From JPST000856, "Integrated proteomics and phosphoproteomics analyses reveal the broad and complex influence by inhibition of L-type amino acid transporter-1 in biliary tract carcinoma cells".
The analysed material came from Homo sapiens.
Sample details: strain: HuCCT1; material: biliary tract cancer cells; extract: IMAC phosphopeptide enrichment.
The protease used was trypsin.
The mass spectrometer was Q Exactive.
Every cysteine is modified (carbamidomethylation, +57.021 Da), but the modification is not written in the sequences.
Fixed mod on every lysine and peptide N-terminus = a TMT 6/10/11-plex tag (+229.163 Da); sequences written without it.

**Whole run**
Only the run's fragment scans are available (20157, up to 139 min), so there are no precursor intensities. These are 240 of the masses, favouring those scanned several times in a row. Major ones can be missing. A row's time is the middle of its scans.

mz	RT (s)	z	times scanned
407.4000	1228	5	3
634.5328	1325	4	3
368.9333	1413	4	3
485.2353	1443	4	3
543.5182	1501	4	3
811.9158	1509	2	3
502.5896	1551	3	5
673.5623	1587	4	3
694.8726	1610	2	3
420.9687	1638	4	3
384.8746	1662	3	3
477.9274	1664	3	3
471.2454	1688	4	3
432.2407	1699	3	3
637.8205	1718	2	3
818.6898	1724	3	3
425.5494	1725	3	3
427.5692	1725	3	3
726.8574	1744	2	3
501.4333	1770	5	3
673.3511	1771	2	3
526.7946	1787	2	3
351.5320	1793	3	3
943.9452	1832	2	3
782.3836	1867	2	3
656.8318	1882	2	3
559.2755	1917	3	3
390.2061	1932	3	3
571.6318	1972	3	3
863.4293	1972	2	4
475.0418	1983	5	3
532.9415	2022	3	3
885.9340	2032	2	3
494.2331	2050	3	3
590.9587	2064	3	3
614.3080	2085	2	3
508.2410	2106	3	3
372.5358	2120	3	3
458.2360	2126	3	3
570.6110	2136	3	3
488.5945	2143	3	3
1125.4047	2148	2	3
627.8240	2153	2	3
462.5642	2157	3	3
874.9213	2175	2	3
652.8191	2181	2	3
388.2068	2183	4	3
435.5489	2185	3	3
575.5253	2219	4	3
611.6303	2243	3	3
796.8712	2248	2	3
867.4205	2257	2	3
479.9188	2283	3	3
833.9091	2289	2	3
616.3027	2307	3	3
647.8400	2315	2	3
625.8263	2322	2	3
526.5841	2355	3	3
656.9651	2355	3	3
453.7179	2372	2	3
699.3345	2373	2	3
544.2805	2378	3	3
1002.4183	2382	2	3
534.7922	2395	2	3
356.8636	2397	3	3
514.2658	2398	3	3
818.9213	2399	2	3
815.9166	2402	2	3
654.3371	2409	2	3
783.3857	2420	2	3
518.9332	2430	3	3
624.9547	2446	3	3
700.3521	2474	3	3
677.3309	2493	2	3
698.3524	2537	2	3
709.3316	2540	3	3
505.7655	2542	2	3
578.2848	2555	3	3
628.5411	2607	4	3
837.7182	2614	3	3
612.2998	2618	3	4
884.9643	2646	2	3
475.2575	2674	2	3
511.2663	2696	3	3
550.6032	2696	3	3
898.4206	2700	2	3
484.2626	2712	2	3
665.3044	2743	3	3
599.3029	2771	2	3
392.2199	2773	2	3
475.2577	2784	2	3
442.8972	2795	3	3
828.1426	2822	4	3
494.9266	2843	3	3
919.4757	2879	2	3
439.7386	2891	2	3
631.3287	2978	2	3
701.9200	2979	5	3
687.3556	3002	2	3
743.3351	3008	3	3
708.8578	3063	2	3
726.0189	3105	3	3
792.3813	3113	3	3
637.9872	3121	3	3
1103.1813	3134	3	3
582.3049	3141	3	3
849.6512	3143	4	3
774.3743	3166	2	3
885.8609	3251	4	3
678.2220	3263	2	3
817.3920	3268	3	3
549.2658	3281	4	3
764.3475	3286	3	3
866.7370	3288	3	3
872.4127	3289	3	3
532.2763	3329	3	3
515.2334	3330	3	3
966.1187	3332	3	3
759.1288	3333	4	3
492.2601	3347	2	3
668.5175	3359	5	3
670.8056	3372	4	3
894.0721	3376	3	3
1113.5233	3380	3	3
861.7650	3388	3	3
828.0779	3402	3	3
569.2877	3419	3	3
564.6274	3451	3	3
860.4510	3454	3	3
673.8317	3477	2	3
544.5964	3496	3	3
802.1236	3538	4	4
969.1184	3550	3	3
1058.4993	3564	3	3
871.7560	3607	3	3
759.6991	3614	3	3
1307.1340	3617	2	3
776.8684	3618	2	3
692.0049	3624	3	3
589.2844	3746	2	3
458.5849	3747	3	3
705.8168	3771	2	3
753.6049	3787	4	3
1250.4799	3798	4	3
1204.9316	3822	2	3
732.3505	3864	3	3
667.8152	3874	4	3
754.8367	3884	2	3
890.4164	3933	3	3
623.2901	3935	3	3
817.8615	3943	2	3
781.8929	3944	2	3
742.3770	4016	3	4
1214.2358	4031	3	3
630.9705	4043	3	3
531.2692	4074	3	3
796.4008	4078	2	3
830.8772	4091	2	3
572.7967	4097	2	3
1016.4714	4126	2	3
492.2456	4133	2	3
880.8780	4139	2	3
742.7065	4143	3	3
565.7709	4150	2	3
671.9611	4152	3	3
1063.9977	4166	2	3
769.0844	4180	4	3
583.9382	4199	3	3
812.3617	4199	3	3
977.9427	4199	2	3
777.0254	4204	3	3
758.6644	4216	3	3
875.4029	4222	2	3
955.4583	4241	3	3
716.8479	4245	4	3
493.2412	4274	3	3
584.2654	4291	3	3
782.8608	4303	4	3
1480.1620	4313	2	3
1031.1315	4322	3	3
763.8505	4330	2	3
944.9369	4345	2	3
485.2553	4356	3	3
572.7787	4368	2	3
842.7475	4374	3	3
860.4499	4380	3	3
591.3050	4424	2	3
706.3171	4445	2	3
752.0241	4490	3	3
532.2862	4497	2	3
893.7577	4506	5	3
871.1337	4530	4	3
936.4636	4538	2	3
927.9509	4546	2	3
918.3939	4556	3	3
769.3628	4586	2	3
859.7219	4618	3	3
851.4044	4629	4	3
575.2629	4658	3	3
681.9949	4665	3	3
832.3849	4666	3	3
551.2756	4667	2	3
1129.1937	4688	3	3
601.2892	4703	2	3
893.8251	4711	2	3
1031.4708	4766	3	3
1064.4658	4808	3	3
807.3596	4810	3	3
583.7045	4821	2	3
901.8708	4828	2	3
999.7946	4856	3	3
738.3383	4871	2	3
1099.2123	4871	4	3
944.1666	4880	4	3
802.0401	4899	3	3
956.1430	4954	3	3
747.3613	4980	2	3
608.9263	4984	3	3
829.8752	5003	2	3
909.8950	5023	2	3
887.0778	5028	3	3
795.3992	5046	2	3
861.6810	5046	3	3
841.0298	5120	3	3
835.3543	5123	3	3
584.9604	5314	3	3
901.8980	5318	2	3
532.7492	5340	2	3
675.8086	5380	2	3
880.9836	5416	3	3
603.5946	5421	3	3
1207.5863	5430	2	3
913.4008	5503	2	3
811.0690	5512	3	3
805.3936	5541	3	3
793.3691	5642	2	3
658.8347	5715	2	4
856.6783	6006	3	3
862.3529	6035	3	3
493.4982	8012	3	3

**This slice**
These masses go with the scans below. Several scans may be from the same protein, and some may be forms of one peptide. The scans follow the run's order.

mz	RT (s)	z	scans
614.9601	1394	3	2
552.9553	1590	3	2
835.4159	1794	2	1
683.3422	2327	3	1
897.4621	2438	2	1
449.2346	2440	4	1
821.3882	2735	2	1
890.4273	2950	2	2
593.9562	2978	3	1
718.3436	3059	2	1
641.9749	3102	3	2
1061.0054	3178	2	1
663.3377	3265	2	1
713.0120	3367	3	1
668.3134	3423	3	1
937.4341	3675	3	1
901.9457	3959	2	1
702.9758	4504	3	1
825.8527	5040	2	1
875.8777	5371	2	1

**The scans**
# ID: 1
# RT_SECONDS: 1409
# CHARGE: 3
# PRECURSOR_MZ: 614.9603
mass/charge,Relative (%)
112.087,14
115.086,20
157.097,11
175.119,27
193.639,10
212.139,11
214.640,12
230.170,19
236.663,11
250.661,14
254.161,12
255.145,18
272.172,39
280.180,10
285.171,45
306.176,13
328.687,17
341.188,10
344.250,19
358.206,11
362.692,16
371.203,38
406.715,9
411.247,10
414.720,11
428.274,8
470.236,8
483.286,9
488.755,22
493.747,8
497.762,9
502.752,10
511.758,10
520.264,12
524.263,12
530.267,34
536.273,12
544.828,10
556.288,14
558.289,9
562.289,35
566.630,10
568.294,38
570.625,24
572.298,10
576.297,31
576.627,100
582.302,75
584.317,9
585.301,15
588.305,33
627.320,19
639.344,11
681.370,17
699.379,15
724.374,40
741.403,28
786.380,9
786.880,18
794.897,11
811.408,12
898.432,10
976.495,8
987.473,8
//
Peak annotations: R-NH3 immonium (112.09); y(1) (175.12); b(1)²⁺ (193.64); y(3)²⁺ (214.64); whole tag (230.17); b(2)²⁺ (250.66); y(2)-H2O (254.16); y(2)-NH3 (255.15); y(2) (272.17); b(3)-H3PO4²⁺ (285.17); b(4)-H3PO4²⁺ (328.69); y(6)-NH3²⁺ (362.69); y(6)²⁺ (371.20); y(3)-NH3 (411.25); y(7)²⁺ (414.72); y(3) (428.27); PSER internal (470.24); b(2)-NH3 (483.29); b(8)-H3PO4²⁺ (502.75); parent-H3PO4³⁺ (582.30); y(5)-NH3 (627.32); y(6)-NH3 (724.37); y(6) (741.40); y(7)-NH3 (811.41); y(8)-NH3 (898.43)
Ranking:
1. RNS[+79.9663]SSSSSPSERPR [likely, 80%]
2. RNSS[+79.9663]SSSSPSERPR [long shot, 15%]
Too few site-determining ions to place the modification firmly.
Source protein: Echinoderm microtubule-associated protein-like 3 (EML3, Q32P44)

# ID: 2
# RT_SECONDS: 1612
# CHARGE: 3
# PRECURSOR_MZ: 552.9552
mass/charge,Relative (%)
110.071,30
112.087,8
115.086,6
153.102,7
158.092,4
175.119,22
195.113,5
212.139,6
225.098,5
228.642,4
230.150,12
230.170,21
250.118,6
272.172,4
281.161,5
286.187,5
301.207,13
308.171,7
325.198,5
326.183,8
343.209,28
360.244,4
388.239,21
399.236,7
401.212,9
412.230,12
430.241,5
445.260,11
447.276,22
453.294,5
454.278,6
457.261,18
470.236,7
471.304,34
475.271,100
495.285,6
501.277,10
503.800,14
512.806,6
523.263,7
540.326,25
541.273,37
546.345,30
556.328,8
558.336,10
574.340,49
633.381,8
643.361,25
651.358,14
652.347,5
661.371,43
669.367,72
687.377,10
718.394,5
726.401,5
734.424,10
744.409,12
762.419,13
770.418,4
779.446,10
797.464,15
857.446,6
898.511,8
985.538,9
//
Peak annotations: none made
Ranking: none found

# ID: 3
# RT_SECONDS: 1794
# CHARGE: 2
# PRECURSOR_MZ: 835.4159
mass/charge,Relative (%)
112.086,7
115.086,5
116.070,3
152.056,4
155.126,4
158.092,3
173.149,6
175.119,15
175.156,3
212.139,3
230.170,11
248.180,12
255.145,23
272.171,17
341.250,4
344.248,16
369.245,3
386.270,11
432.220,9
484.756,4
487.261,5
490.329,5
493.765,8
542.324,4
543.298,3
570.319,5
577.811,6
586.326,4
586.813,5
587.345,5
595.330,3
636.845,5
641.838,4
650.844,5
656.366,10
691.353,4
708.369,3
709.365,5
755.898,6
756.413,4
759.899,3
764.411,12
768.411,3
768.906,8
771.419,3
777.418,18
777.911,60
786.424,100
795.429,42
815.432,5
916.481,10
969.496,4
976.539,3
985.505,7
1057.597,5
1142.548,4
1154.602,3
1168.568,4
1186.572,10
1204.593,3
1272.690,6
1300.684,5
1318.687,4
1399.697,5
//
Peak annotations: R-NH3 immonium (112.09); y(1)-NH3 (158.09); y(1) (175.12); whole tag (230.17); y(2)-NH3 (255.15); y(2) (272.17); b(1) (386.27); y(4) (487.26); b(7)-H3PO4²⁺ (493.77); b(8)-H3PO4²⁺ (543.30); b(3)-NH3 (570.32); y(5) (586.33); b(9)-H3PO4²⁺ (586.81); b(3) (587.35); b(10)-H3PO4²⁺ (650.84); b(4)-H3PO4 (656.37); parent-H3PO4²⁺ (786.42); y(7) (815.43); y(8) (916.48); y(9)-H3PO4 (985.51); y(11)-H3PO4 (1186.57); b(10)-H3PO4 (1300.68)
Ranking:
1. RSNS[+79.9663]TTQVSQPR [very likely, 95%]
Source protein: Centrosomal protein of 131 kDa (CEP131, Q9UPN4)

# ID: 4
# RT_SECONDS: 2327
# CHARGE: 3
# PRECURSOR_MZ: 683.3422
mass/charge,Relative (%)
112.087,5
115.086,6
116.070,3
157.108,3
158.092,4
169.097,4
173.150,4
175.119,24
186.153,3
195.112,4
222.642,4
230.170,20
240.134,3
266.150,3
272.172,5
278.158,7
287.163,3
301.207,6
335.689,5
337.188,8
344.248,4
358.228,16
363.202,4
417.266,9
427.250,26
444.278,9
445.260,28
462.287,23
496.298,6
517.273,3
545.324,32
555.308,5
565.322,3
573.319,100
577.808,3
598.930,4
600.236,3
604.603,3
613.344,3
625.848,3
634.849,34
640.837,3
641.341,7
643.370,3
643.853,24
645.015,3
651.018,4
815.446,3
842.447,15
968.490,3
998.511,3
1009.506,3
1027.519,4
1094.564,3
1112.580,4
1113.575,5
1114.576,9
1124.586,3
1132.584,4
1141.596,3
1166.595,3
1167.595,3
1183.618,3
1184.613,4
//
Peak annotations: none made
Ranking: unknown

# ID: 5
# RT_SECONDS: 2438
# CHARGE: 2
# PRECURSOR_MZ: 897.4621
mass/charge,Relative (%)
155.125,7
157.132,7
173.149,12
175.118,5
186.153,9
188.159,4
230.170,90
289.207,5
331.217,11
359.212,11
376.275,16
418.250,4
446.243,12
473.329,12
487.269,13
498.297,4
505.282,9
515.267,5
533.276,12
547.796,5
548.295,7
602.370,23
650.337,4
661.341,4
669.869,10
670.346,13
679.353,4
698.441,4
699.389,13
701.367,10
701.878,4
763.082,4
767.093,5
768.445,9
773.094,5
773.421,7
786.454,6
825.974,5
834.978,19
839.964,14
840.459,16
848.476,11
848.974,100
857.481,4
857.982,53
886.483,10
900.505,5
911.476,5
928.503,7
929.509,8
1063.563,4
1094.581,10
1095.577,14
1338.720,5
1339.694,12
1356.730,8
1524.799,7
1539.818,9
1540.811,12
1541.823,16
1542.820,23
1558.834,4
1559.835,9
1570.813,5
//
Peak annotations: whole tag (230.17); a(1) (331.22); b(1) (359.21); y(1) (376.28); a(2) (418.25); b(2) (446.24); y(7)-H3PO4²⁺ (498.30); a(3) (505.28); b(3)-H2O (515.27); b(3) (533.28); b(9)-H3PO4²⁺ (547.80); y(3) (602.37); b(5) (701.37); y(5)-H3PO4 (768.45); parent-H3PO4²⁺ (848.48); a(7) (900.51); b(7)-NH3 (911.48); b(7) (928.50); b(7) 13C (929.51); b(9)-H3PO4 (1094.58)
Ranking:
1. ESSPAARPS[+79.9663]PEK [near certain, 99%]
Source protein: Centrosomal protein of 170 kDa protein B (CEP170B, Q9Y4F5)

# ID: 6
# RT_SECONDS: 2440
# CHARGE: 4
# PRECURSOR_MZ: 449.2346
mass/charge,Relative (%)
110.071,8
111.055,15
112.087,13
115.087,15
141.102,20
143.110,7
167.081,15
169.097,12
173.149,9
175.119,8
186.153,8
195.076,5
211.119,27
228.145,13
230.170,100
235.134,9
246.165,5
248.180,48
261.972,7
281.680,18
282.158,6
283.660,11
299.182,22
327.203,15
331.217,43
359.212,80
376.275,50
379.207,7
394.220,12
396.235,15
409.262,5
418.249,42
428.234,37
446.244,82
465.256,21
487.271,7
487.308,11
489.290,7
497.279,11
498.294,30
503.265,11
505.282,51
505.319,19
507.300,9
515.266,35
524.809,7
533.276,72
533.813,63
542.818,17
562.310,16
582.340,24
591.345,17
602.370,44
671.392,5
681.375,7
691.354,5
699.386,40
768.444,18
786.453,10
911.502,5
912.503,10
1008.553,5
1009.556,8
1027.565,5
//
Same neutral mass as scan 5, at another charge and at about the same time. Shared peaks include scan 5's b(1), b(2), b(3), y(1) and y(3).
Peak annotations: R-NH3 immonium (112.09); PA-CO internal (141.10); PA internal (169.10); AR internal (228.15); whole tag (230.17); AAR internal (299.18); a(1) (331.22); b(1) (359.21); y(1) (376.28); PAAR internal (396.24); a(2) (418.25); b(2)-H2O (428.23); b(2) (446.24); y(2)-H2O (487.31); y(7)-H3PO4²⁺ (498.29); a(3) (505.28); y(2) (505.32); b(3)-H2O (515.27); b(3) (533.28); y(8)-H3PO4²⁺ (533.81); y(9)-H3PO4²⁺ (582.34); y(3) (602.37); y(4)-H3PO4 (671.39); y(5)-H3PO4 (768.44)
Ranking:
1. ESSPAARPS[+79.9663]PEK [very likely, 95%]
Source protein: Centrosomal protein of 170 kDa protein B (CEP170B, Q9Y4F5)

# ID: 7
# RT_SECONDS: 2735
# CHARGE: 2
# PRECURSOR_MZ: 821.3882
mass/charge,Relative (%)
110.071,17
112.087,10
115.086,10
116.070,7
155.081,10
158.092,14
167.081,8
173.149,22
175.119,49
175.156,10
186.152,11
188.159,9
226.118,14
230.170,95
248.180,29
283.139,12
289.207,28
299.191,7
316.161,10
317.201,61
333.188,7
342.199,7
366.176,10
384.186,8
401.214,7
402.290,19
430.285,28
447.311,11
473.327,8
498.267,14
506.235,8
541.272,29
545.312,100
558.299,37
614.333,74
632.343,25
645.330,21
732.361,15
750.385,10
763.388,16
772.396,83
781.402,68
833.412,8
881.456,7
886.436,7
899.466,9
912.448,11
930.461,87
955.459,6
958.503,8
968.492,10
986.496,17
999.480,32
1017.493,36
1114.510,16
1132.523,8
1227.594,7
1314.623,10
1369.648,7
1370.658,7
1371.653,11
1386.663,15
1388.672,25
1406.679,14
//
Peak annotations: R-NH3 immonium (112.09); PG internal (155.08); y(1)-NH3 (158.09); y(1) (175.12); PGA internal (226.12); whole tag (230.17); PGAG internal (283.14); a(1) (289.21); y(3)-NH3 (316.16); b(1) (317.20); y(3) (333.19); PGAGT internal (384.19); a(2) (402.29); b(2) (430.29); y(6)-NH3 (541.27); b(3) (545.31); y(6) (558.30); b(4)-H3PO4 (614.33); y(7) (645.33); y(8) (732.36); parent-H3PO4²⁺ (772.40); y(9) (833.41); b(7)-H3PO4 (899.47); y(10)-H2O (912.45); y(10) (930.46); b(8)-H3PO4 (986.50); y(11)-H3PO4 (999.48); y(12)-H3PO4 (1114.51); y(13)-H3PO4 (1227.59)
Ranking:
1. SLDS[+79.9663]PTSSPGAGTR [near certain, 98%]
Source protein: GEM-interacting protein (GMIP, Q9P107)

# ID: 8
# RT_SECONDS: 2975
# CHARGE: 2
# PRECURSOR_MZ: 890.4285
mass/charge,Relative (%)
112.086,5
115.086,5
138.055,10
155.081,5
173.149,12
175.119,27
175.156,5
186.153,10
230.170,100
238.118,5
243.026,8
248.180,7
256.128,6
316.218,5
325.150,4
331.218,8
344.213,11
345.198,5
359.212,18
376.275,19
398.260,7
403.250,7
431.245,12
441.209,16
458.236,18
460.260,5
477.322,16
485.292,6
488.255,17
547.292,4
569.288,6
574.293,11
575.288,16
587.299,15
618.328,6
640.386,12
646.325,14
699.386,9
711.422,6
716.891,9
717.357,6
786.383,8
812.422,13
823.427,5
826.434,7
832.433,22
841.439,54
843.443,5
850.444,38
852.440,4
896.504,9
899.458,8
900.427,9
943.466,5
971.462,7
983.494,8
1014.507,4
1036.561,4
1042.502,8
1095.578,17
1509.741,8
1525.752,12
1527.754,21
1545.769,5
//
Peak annotations: whole tag (230.17); a(1) (331.22); b(1) (359.21); y(1) (376.28); a(2) (460.26); y(2) (477.32); b(2) (488.26); a(3) (547.29); b(3) (575.29); a(4) (618.33); y(3) (640.39); b(4) (646.33); y(4) (711.42); b(5) (717.36); b(6)-H3PO4 (786.38); parent-H3PO4²⁺ (841.44); y(7) (896.50); b(8)-H3PO4 (900.43); b(9)-H3PO4 (971.46); y(9)-H3PO4 (1036.56); b(10)-H3PO4 (1042.50)
Ranking:
1. EESAAS[+79.9663]GGAAYTK [near certain, 99%]
Source protein: Thyroid hormone receptor-associated protein 3 (THRAP3, Q9Y2W1)

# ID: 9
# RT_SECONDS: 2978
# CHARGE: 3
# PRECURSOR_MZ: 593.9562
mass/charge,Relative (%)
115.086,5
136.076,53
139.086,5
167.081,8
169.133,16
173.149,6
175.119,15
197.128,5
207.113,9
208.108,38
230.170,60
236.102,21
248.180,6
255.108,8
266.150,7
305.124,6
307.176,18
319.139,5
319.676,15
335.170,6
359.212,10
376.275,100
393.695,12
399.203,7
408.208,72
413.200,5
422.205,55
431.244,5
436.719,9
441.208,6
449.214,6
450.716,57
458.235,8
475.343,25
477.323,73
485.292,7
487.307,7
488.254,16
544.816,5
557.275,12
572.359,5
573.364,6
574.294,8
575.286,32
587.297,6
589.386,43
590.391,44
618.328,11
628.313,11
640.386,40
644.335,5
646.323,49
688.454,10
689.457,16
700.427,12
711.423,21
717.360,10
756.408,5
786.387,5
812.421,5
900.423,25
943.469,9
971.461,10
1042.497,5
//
Same neutral mass as scan 8, at another charge and at about the same time. The peaks in common include that scan's b(2), b(3), b(4), b(5), y(1), y(2), y(3) and y(4).
Peak annotations: Y immonium (136.08); whole tag (230.17); b(1) (359.21); y(1) (376.28); y(2) (477.32); b(2) (488.25); b(3)-H2O (557.28); b(3) (575.29); a(4) (618.33); b(4)-H2O (628.31); y(3) (640.39); b(4) (646.32); y(4) (711.42); b(5) (717.36); b(6)-H3PO4 (786.39); b(8)-H3PO4 (900.42); b(9)-H3PO4 (971.46); b(10)-H3PO4 (1042.50)
Ranking:
1. EESAAS[+79.9663]GGAAYTK [near certain, 99%]
Source protein: Thyroid hormone receptor-associated protein 3 (THRAP3, Q9Y2W1)

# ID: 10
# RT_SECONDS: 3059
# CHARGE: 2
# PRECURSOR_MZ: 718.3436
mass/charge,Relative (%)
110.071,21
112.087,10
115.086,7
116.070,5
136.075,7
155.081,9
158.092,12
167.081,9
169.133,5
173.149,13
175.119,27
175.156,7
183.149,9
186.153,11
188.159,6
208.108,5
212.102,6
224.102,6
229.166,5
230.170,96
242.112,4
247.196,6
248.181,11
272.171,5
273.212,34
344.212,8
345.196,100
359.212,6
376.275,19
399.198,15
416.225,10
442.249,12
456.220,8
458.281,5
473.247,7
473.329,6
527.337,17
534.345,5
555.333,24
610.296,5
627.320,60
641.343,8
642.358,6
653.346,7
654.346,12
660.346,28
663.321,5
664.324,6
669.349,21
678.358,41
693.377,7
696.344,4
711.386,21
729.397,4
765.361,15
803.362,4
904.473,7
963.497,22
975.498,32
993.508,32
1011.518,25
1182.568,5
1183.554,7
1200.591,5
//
Peak annotations: R-NH3 immonium (112.09); y(1)-NH3 (158.09); y(1) (175.12); PGG internal (212.10); PGS-H2O internal (224.10); whole tag (230.17); PGS internal (242.11); b(1) (345.20); y(4)-NH3 (399.20); y(4) (416.23); b(2) (442.25); y(5)-NH3 (456.22); y(5) (473.25); a(3) (527.34); b(3) (555.33); y(7)-NH3 (610.30); y(7) (627.32); b(4) (642.36); parent-H3PO4²⁺ (669.35); y(8)-H3PO4 (696.34); b(5)-H3PO4 (711.39); y(11)-H3PO4 (993.51)
Ranking:
1. DPLSS[+79.9663]PGGPGSR [near certain, 98%]
Source protein: Echinoderm microtubule-associated protein-like 3 (EML3, Q32P44)

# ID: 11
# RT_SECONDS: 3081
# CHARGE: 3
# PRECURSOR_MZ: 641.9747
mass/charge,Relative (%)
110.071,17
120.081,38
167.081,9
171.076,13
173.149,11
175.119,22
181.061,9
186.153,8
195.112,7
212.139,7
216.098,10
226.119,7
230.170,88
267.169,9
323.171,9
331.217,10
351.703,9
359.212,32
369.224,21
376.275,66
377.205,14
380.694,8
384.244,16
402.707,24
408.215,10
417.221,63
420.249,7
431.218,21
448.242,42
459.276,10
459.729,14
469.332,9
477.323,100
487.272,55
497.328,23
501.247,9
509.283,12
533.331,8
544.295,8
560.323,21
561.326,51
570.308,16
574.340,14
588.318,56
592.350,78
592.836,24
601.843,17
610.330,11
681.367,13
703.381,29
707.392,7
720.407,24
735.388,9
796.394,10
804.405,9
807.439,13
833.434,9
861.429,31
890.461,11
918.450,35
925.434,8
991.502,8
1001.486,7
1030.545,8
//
Peak annotations: F immonium (120.08); SQ internal (216.10); whole tag (230.17); a(1) (331.22); y(4)-H2O²⁺ (351.70); b(1) (359.21); y(1) (376.28); a(2) (459.28); y(2) (477.32); b(2) (487.27); a(3) (560.32); b(3)-H2O (570.31); y(3)-H2O (574.34); b(3) (588.32); y(3) (592.35); y(4)-NH3 (703.38); a(4) (707.39); y(4) (720.41); b(4) (735.39); b(5)-H3PO4 (804.41); y(5) (807.44); b(6)-H3PO4 (861.43); b(7)-H3PO4 (918.45)
Ranking:
1. EQTFS[+79.9663]GGTSQDTK [near certain, 99%]
Source protein: Thyroid hormone receptor-associated protein 3 (THRAP3, Q9Y2W1)

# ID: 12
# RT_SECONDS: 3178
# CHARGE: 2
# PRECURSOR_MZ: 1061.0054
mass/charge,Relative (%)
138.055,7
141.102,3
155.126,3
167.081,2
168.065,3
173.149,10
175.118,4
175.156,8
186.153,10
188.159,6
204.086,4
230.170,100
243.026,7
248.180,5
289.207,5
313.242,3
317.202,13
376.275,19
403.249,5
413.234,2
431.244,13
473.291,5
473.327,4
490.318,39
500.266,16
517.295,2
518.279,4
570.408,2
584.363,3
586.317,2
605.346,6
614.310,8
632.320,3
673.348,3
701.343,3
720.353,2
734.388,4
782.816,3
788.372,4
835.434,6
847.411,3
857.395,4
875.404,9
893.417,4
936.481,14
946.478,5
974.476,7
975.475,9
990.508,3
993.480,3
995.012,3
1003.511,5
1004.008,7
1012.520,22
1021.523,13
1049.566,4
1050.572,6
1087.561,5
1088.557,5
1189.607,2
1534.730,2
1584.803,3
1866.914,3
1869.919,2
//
Peak annotations: whole tag (230.17); a(1) (289.21); b(1) (317.20); y(1) (376.28); a(2) (403.25); b(2)-H2O (413.23); b(2) (431.24); y(2)-NH3 (473.29); y(2) (490.32); b(3)-H2O (500.27); b(3) (518.28); y(3) (605.35); b(4)-H2O (614.31); b(4) (632.32); b(5)-H3PO4 (701.34); y(4) (734.39); b(6)-H3PO4 (788.37); y(5) (835.43); b(7)-H3PO4 (875.40); y(6) (936.48); b(8)-H3PO4 (974.48); y(7) (1049.57); b(9)-H3PO4 (1087.56); b(9)-H3PO4 13C (1088.56)
Ranking:
1. SNSNS[+79.9663]SSVITTEDNK [toss-up, 50%]
2. SNSNSS[+79.9663]SVITTEDNK [long shot, 25%]
3. SNSNSSS[+79.9663]VITTEDNK [long shot, 15%]
Too few site-determining ions to place the modification firmly.
Source protein: Filamin A-interacting protein 1-like (FILIP1L, Q4L180)

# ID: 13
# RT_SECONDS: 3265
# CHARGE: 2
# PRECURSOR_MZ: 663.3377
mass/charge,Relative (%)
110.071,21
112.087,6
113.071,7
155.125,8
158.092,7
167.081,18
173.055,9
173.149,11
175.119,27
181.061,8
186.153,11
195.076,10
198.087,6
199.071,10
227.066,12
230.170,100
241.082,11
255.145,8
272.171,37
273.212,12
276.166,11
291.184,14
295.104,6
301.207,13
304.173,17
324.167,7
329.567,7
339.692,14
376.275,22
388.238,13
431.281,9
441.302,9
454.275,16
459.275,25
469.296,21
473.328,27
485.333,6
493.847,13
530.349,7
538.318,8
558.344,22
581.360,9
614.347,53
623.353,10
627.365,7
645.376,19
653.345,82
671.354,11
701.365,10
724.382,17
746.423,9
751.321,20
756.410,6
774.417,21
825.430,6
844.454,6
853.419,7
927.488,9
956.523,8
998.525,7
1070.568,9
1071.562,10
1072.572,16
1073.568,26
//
Peak annotations: R-NH3 immonium (112.09); y(1)-NH3 (158.09); y(1) (175.12); whole tag (230.17); y(2)-NH3 (255.15); y(2) (272.17); a(1) (273.21); b(1) (301.21); b(2) (388.24); a(3) (431.28); y(4)-H3PO4 (454.28); b(3) (459.28); a(4) (530.35); b(4) (558.34); parent-H3PO4²⁺ (614.35); b(5)-H2O (627.37); b(5) (645.38); a(6) (746.42); b(6)-H2O (756.41); b(6) (774.42); y(9)-H3PO4 (927.49); b(8)-H3PO4 (956.52)
Ranking:
1. ASAVSELS[+79.9663]PR [near certain, 99%]
Source protein: Thyroid hormone receptor-associated protein 3 (THRAP3, Q9Y2W1)

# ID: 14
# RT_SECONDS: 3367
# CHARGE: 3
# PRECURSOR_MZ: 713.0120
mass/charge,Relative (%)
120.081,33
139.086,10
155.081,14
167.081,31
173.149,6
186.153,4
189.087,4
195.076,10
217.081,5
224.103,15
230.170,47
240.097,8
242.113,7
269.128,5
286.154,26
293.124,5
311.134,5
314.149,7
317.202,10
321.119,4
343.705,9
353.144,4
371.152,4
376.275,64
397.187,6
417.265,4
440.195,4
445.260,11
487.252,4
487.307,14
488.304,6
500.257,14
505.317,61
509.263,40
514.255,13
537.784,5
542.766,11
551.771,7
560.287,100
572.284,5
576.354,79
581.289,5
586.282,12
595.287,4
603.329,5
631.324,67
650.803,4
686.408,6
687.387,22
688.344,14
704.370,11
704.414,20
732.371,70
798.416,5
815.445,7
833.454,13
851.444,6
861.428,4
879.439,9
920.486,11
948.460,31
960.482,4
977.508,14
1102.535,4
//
Peak annotations: whole tag (230.17); y(1) (376.28); b(7)-H2O²⁺ (586.28); b(7)²⁺ (595.29); y(8)²⁺ (688.34); y(5) (948.46)
Ranking:
1. IHDS[+79.9663]RRDDY[+79.9663]TLK [toss-up, 45%]
Source protein: Inactive polyglycylase TTLL10 (TTLL10, Q6ZVT0), if the peptide is right

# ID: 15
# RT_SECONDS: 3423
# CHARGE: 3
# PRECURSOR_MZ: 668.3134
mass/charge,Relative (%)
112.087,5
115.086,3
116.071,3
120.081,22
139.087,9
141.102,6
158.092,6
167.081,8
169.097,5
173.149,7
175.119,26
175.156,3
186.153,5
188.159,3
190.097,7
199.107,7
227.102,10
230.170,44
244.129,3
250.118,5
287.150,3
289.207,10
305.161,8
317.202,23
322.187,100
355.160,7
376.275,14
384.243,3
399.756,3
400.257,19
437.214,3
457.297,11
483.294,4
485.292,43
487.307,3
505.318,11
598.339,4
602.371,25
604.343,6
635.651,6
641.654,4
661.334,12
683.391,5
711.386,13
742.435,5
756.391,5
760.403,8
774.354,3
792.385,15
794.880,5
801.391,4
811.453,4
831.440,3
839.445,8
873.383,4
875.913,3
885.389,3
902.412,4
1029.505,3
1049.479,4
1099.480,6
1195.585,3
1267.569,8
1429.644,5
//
Peak annotations: R-NH3 immonium (112.09); F immonium (120.08); PA-CO internal (141.10); y(1)-NH3 (158.09); PA internal (169.10); y(1) (175.12); PE-CO internal (199.11); PE internal (227.10); whole tag (230.17); a(1) (289.21); y(2)-NH3 (305.16); b(1) (317.20); y(2) (322.19); PEQ internal (355.16); y(3) (437.21); a(3) (457.30); b(3) (485.29); parent-H3PO4³⁺ (635.65); a(5) (683.39); b(5) (711.39); b(12)-H3PO4²⁺ (792.39); y(13)-H3PO4²⁺ (794.88); a(6) (811.45); b(6) (839.45)
Ranking:
1. SPAPEQFQS[+79.9663]REDFR [near certain, 99%]
Source protein: SH3 domain-binding protein 4 (SH3BP4, Q9P0V3)

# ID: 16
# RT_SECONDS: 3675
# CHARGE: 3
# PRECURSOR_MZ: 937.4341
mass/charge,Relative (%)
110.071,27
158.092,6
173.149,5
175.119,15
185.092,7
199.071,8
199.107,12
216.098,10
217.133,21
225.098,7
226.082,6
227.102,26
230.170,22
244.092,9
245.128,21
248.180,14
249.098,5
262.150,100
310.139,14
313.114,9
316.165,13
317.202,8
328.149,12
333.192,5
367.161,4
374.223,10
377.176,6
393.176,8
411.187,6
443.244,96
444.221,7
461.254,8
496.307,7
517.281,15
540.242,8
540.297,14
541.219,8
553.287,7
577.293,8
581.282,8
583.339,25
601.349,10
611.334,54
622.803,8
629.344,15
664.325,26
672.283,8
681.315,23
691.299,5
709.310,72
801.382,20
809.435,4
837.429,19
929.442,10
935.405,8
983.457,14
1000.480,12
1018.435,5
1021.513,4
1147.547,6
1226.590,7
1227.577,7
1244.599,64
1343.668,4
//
Peak annotations: H immonium (110.07); y(1)-NH3 (158.09); y(1) (175.12); PE-CO internal (199.11); TN internal (216.10); PF-CO internal (217.13); HS internal (225.10); NE-H2O internal (226.08); PE internal (227.10); whole tag (230.17); NE internal (244.09); PF internal (245.13); y(2) (262.15); PET-H2O internal (310.14); PFA internal (316.17); b(1) (317.20); PET internal (328.15); b(2) (374.22); y(3) (377.18); b(3)-H3PO4 (443.24); PFAQ internal (444.22); b(4)-H3PO4 (540.30); b(3) (541.22); y(5) (577.29); PFAQH internal (581.28); b(5)-H3PO4 (611.33); y(11)²⁺ (622.80); y(6) (664.33); PETTNE internal (672.28); a(5) (681.32); b(5)-H2O (691.30); b(5) (709.31); y(7) (801.38); b(7)-H3PO4 (837.43); y(8) (929.44); b(7) (935.41); y(9)-NH3 (983.46); y(9) (1000.48); b(8)-H2O (1018.44); y(10) (1147.55); y(11)-H2O (1226.59); y(11)-NH3 (1227.58); y(11) (1244.60); y(12) (1343.67)
Ranking:
1. SGS[+79.9663]PAPETTNESVPFAQHSSLDSR [near certain, 99%]
Source protein: Histone-lysine N-methyltransferase SETD1A (SETD1A, O15047)

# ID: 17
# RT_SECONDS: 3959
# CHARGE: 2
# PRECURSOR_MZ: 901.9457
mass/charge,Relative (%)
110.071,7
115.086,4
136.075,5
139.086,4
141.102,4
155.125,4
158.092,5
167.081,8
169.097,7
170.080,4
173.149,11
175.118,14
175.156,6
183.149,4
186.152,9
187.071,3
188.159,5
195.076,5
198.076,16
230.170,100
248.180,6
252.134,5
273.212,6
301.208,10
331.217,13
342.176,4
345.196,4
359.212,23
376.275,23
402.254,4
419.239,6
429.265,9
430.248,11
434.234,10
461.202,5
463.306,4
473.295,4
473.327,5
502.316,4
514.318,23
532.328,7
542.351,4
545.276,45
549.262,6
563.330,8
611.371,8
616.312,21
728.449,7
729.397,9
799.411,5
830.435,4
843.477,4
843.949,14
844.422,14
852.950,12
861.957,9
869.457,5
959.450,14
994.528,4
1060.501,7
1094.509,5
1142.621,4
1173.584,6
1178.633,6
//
Peak annotations: whole tag (230.17); a(1) (331.22); b(1) (359.21); y(1) (376.28); a(2) (402.25); b(2) (430.25); y(2) (463.31); y(3)-H3PO4 (532.33); b(3) (545.28); b(4) (616.31); b(5) (729.40); b(6) (844.42); parent-H3PO4²⁺ (852.95); b(7) (959.45); b(8) (1060.50); b(9) (1173.58)
Ranking:
1. EADAIDDTLS[+79.9663]SK [very likely, 95%]
Source protein: Disheveled-associated activator of morphogenesis 1 (DAAM1, Q9Y4D1)

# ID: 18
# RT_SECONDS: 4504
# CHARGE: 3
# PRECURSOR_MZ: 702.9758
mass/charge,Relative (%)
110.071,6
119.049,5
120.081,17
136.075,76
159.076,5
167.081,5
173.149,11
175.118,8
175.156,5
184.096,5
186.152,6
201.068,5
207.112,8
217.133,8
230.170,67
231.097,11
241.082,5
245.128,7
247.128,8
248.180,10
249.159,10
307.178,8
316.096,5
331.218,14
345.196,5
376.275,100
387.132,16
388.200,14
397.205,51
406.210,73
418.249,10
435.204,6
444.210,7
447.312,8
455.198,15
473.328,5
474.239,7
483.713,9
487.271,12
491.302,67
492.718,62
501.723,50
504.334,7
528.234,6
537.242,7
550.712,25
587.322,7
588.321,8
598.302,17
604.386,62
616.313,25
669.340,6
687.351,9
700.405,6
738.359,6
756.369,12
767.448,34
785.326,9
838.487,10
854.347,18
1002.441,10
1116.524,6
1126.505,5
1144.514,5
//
Peak annotations: Y immonium (136.08); whole tag (230.17); b(1) (331.22); y(1) (376.28); b(2) (418.25); b(3)-H3PO4 (487.27); y(2) (491.30); y(3) (604.39); b(4)-H3PO4 (616.31); b(5)-H3PO4 (687.35); y(4) (767.45); b(5) (785.33); y(5) (838.49); b(6)-H3PO4 (854.35)
Ranking:
1. TSS[+79.9663]EAS[+79.9663]MDAAYLDK [very likely, 95%]
Source protein: ORC ubiquitin ligase 1 (OBI1, Q5W0B1)

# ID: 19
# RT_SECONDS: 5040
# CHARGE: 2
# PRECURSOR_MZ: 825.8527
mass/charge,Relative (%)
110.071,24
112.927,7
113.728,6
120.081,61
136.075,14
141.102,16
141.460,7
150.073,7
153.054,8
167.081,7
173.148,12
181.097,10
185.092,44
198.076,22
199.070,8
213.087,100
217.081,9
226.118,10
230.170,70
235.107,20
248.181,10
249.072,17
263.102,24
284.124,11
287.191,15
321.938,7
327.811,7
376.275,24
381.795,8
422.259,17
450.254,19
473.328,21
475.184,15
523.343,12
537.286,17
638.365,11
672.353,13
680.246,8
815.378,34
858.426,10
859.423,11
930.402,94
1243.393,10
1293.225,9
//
Peak annotations: F immonium (120.08); Y immonium (136.08); whole tag (230.17); y(2) (249.07); b(1) (287.19); a(2) (422.26); b(2) (450.25); PDFD internal (475.18); b(3) (537.29); b(5) (815.38); b(6) (930.40)
Ranking:
1. GYSYDDIPDFDD [near certain, 99%]
Source protein: Transmembrane protein 230 (TMEM230, Q96A57)

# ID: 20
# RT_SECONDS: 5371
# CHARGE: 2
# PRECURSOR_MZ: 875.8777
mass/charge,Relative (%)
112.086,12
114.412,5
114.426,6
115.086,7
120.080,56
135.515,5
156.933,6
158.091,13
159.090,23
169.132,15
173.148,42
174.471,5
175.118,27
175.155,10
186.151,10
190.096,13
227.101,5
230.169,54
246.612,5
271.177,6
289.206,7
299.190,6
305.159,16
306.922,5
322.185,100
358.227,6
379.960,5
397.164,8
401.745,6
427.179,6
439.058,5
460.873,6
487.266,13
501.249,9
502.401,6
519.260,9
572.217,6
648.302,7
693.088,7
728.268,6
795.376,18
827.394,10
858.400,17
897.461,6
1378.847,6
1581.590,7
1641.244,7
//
Peak annotations: R-NH3 immonium (112.09); F immonium (120.08); y(1)-NH3 (158.09); W immonium (159.09); y(1) (175.12); whole tag (230.17); y(2)-NH3 (305.16); y(2) (322.19); b(1) (397.16); b(3)-H3PO4 (501.25); b(4) (728.27); y(6) (795.38); b(6)-H3PO4 (858.40)
Ranking:
1. S[+79.9663]SDELDAWTDFR [very likely, 95%]
Source protein: Forkhead box protein O3 (FOXO3, O43524)

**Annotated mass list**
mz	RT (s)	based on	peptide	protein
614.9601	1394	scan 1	RNS[+79.9663]SSSSSPSERPR (site uncertain)	EML3
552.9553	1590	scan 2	unknown	-
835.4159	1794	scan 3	RSNS[+79.9663]TTQVSQPR	CEP131
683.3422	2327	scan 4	unknown	-
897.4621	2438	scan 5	ESSPAARPS[+79.9663]PEK	CEP170B
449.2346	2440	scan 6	ESSPAARPS[+79.9663]PEK	CEP170B
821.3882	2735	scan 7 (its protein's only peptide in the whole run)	SLDS[+79.9663]PTSSPGAGTR	GMIP (rests on one peptide)
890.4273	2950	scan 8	EESAAS[+79.9663]GGAAYTK	THRAP3
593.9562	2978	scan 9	EESAAS[+79.9663]GGAAYTK	THRAP3
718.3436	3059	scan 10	DPLSS[+79.9663]PGGPGSR	EML3
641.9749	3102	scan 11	EQTFS[+79.9663]GGTSQDTK	THRAP3
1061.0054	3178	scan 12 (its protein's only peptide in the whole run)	SNSNS[+79.9663]SSVITTEDNK (site uncertain)	FILIP1L (rests on one peptide)
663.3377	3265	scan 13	ASAVSELS[+79.9663]PR	THRAP3
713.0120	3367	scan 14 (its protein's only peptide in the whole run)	IHDS[+79.9663]RRDDY[+79.9663]TLK (only a guess)	TTLL10, if the peptide is right (rests on one peptide)
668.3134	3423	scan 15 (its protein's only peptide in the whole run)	SPAPEQFQS[+79.9663]REDFR	SH3BP4 (rests on one peptide)
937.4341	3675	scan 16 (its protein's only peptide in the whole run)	SGS[+79.9663]PAPETTNESVPFAQHSSLDSR	SETD1A (rests on one peptide)
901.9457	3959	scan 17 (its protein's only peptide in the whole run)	EADAIDDTLS[+79.9663]SK	DAAM1 (rests on one peptide)
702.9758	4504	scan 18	TSS[+79.9663]EAS[+79.9663]MDAAYLDK	OBI1
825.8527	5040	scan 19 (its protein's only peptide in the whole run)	GYSYDDIPDFDD	TMEM230 (rests on one peptide)
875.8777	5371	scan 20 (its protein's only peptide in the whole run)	S[+79.9663]SDELDAWTDFR	FOXO3 (rests on one peptide)

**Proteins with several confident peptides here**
- Scans 1 and 10: 2 peptides of Echinoderm microtubule-associated protein-like 3 (EML3, Q32P44). These scans cover residues 154-167 and 194-205 of its 896 residues.
- Scans 8, 9, 11 and 13: 3 peptides of Thyroid hormone receptor-associated protein 3 (THRAP3, Q9Y2W1). These scans cover residues 203-215, 236-245 and 334-346 of its 955 residues.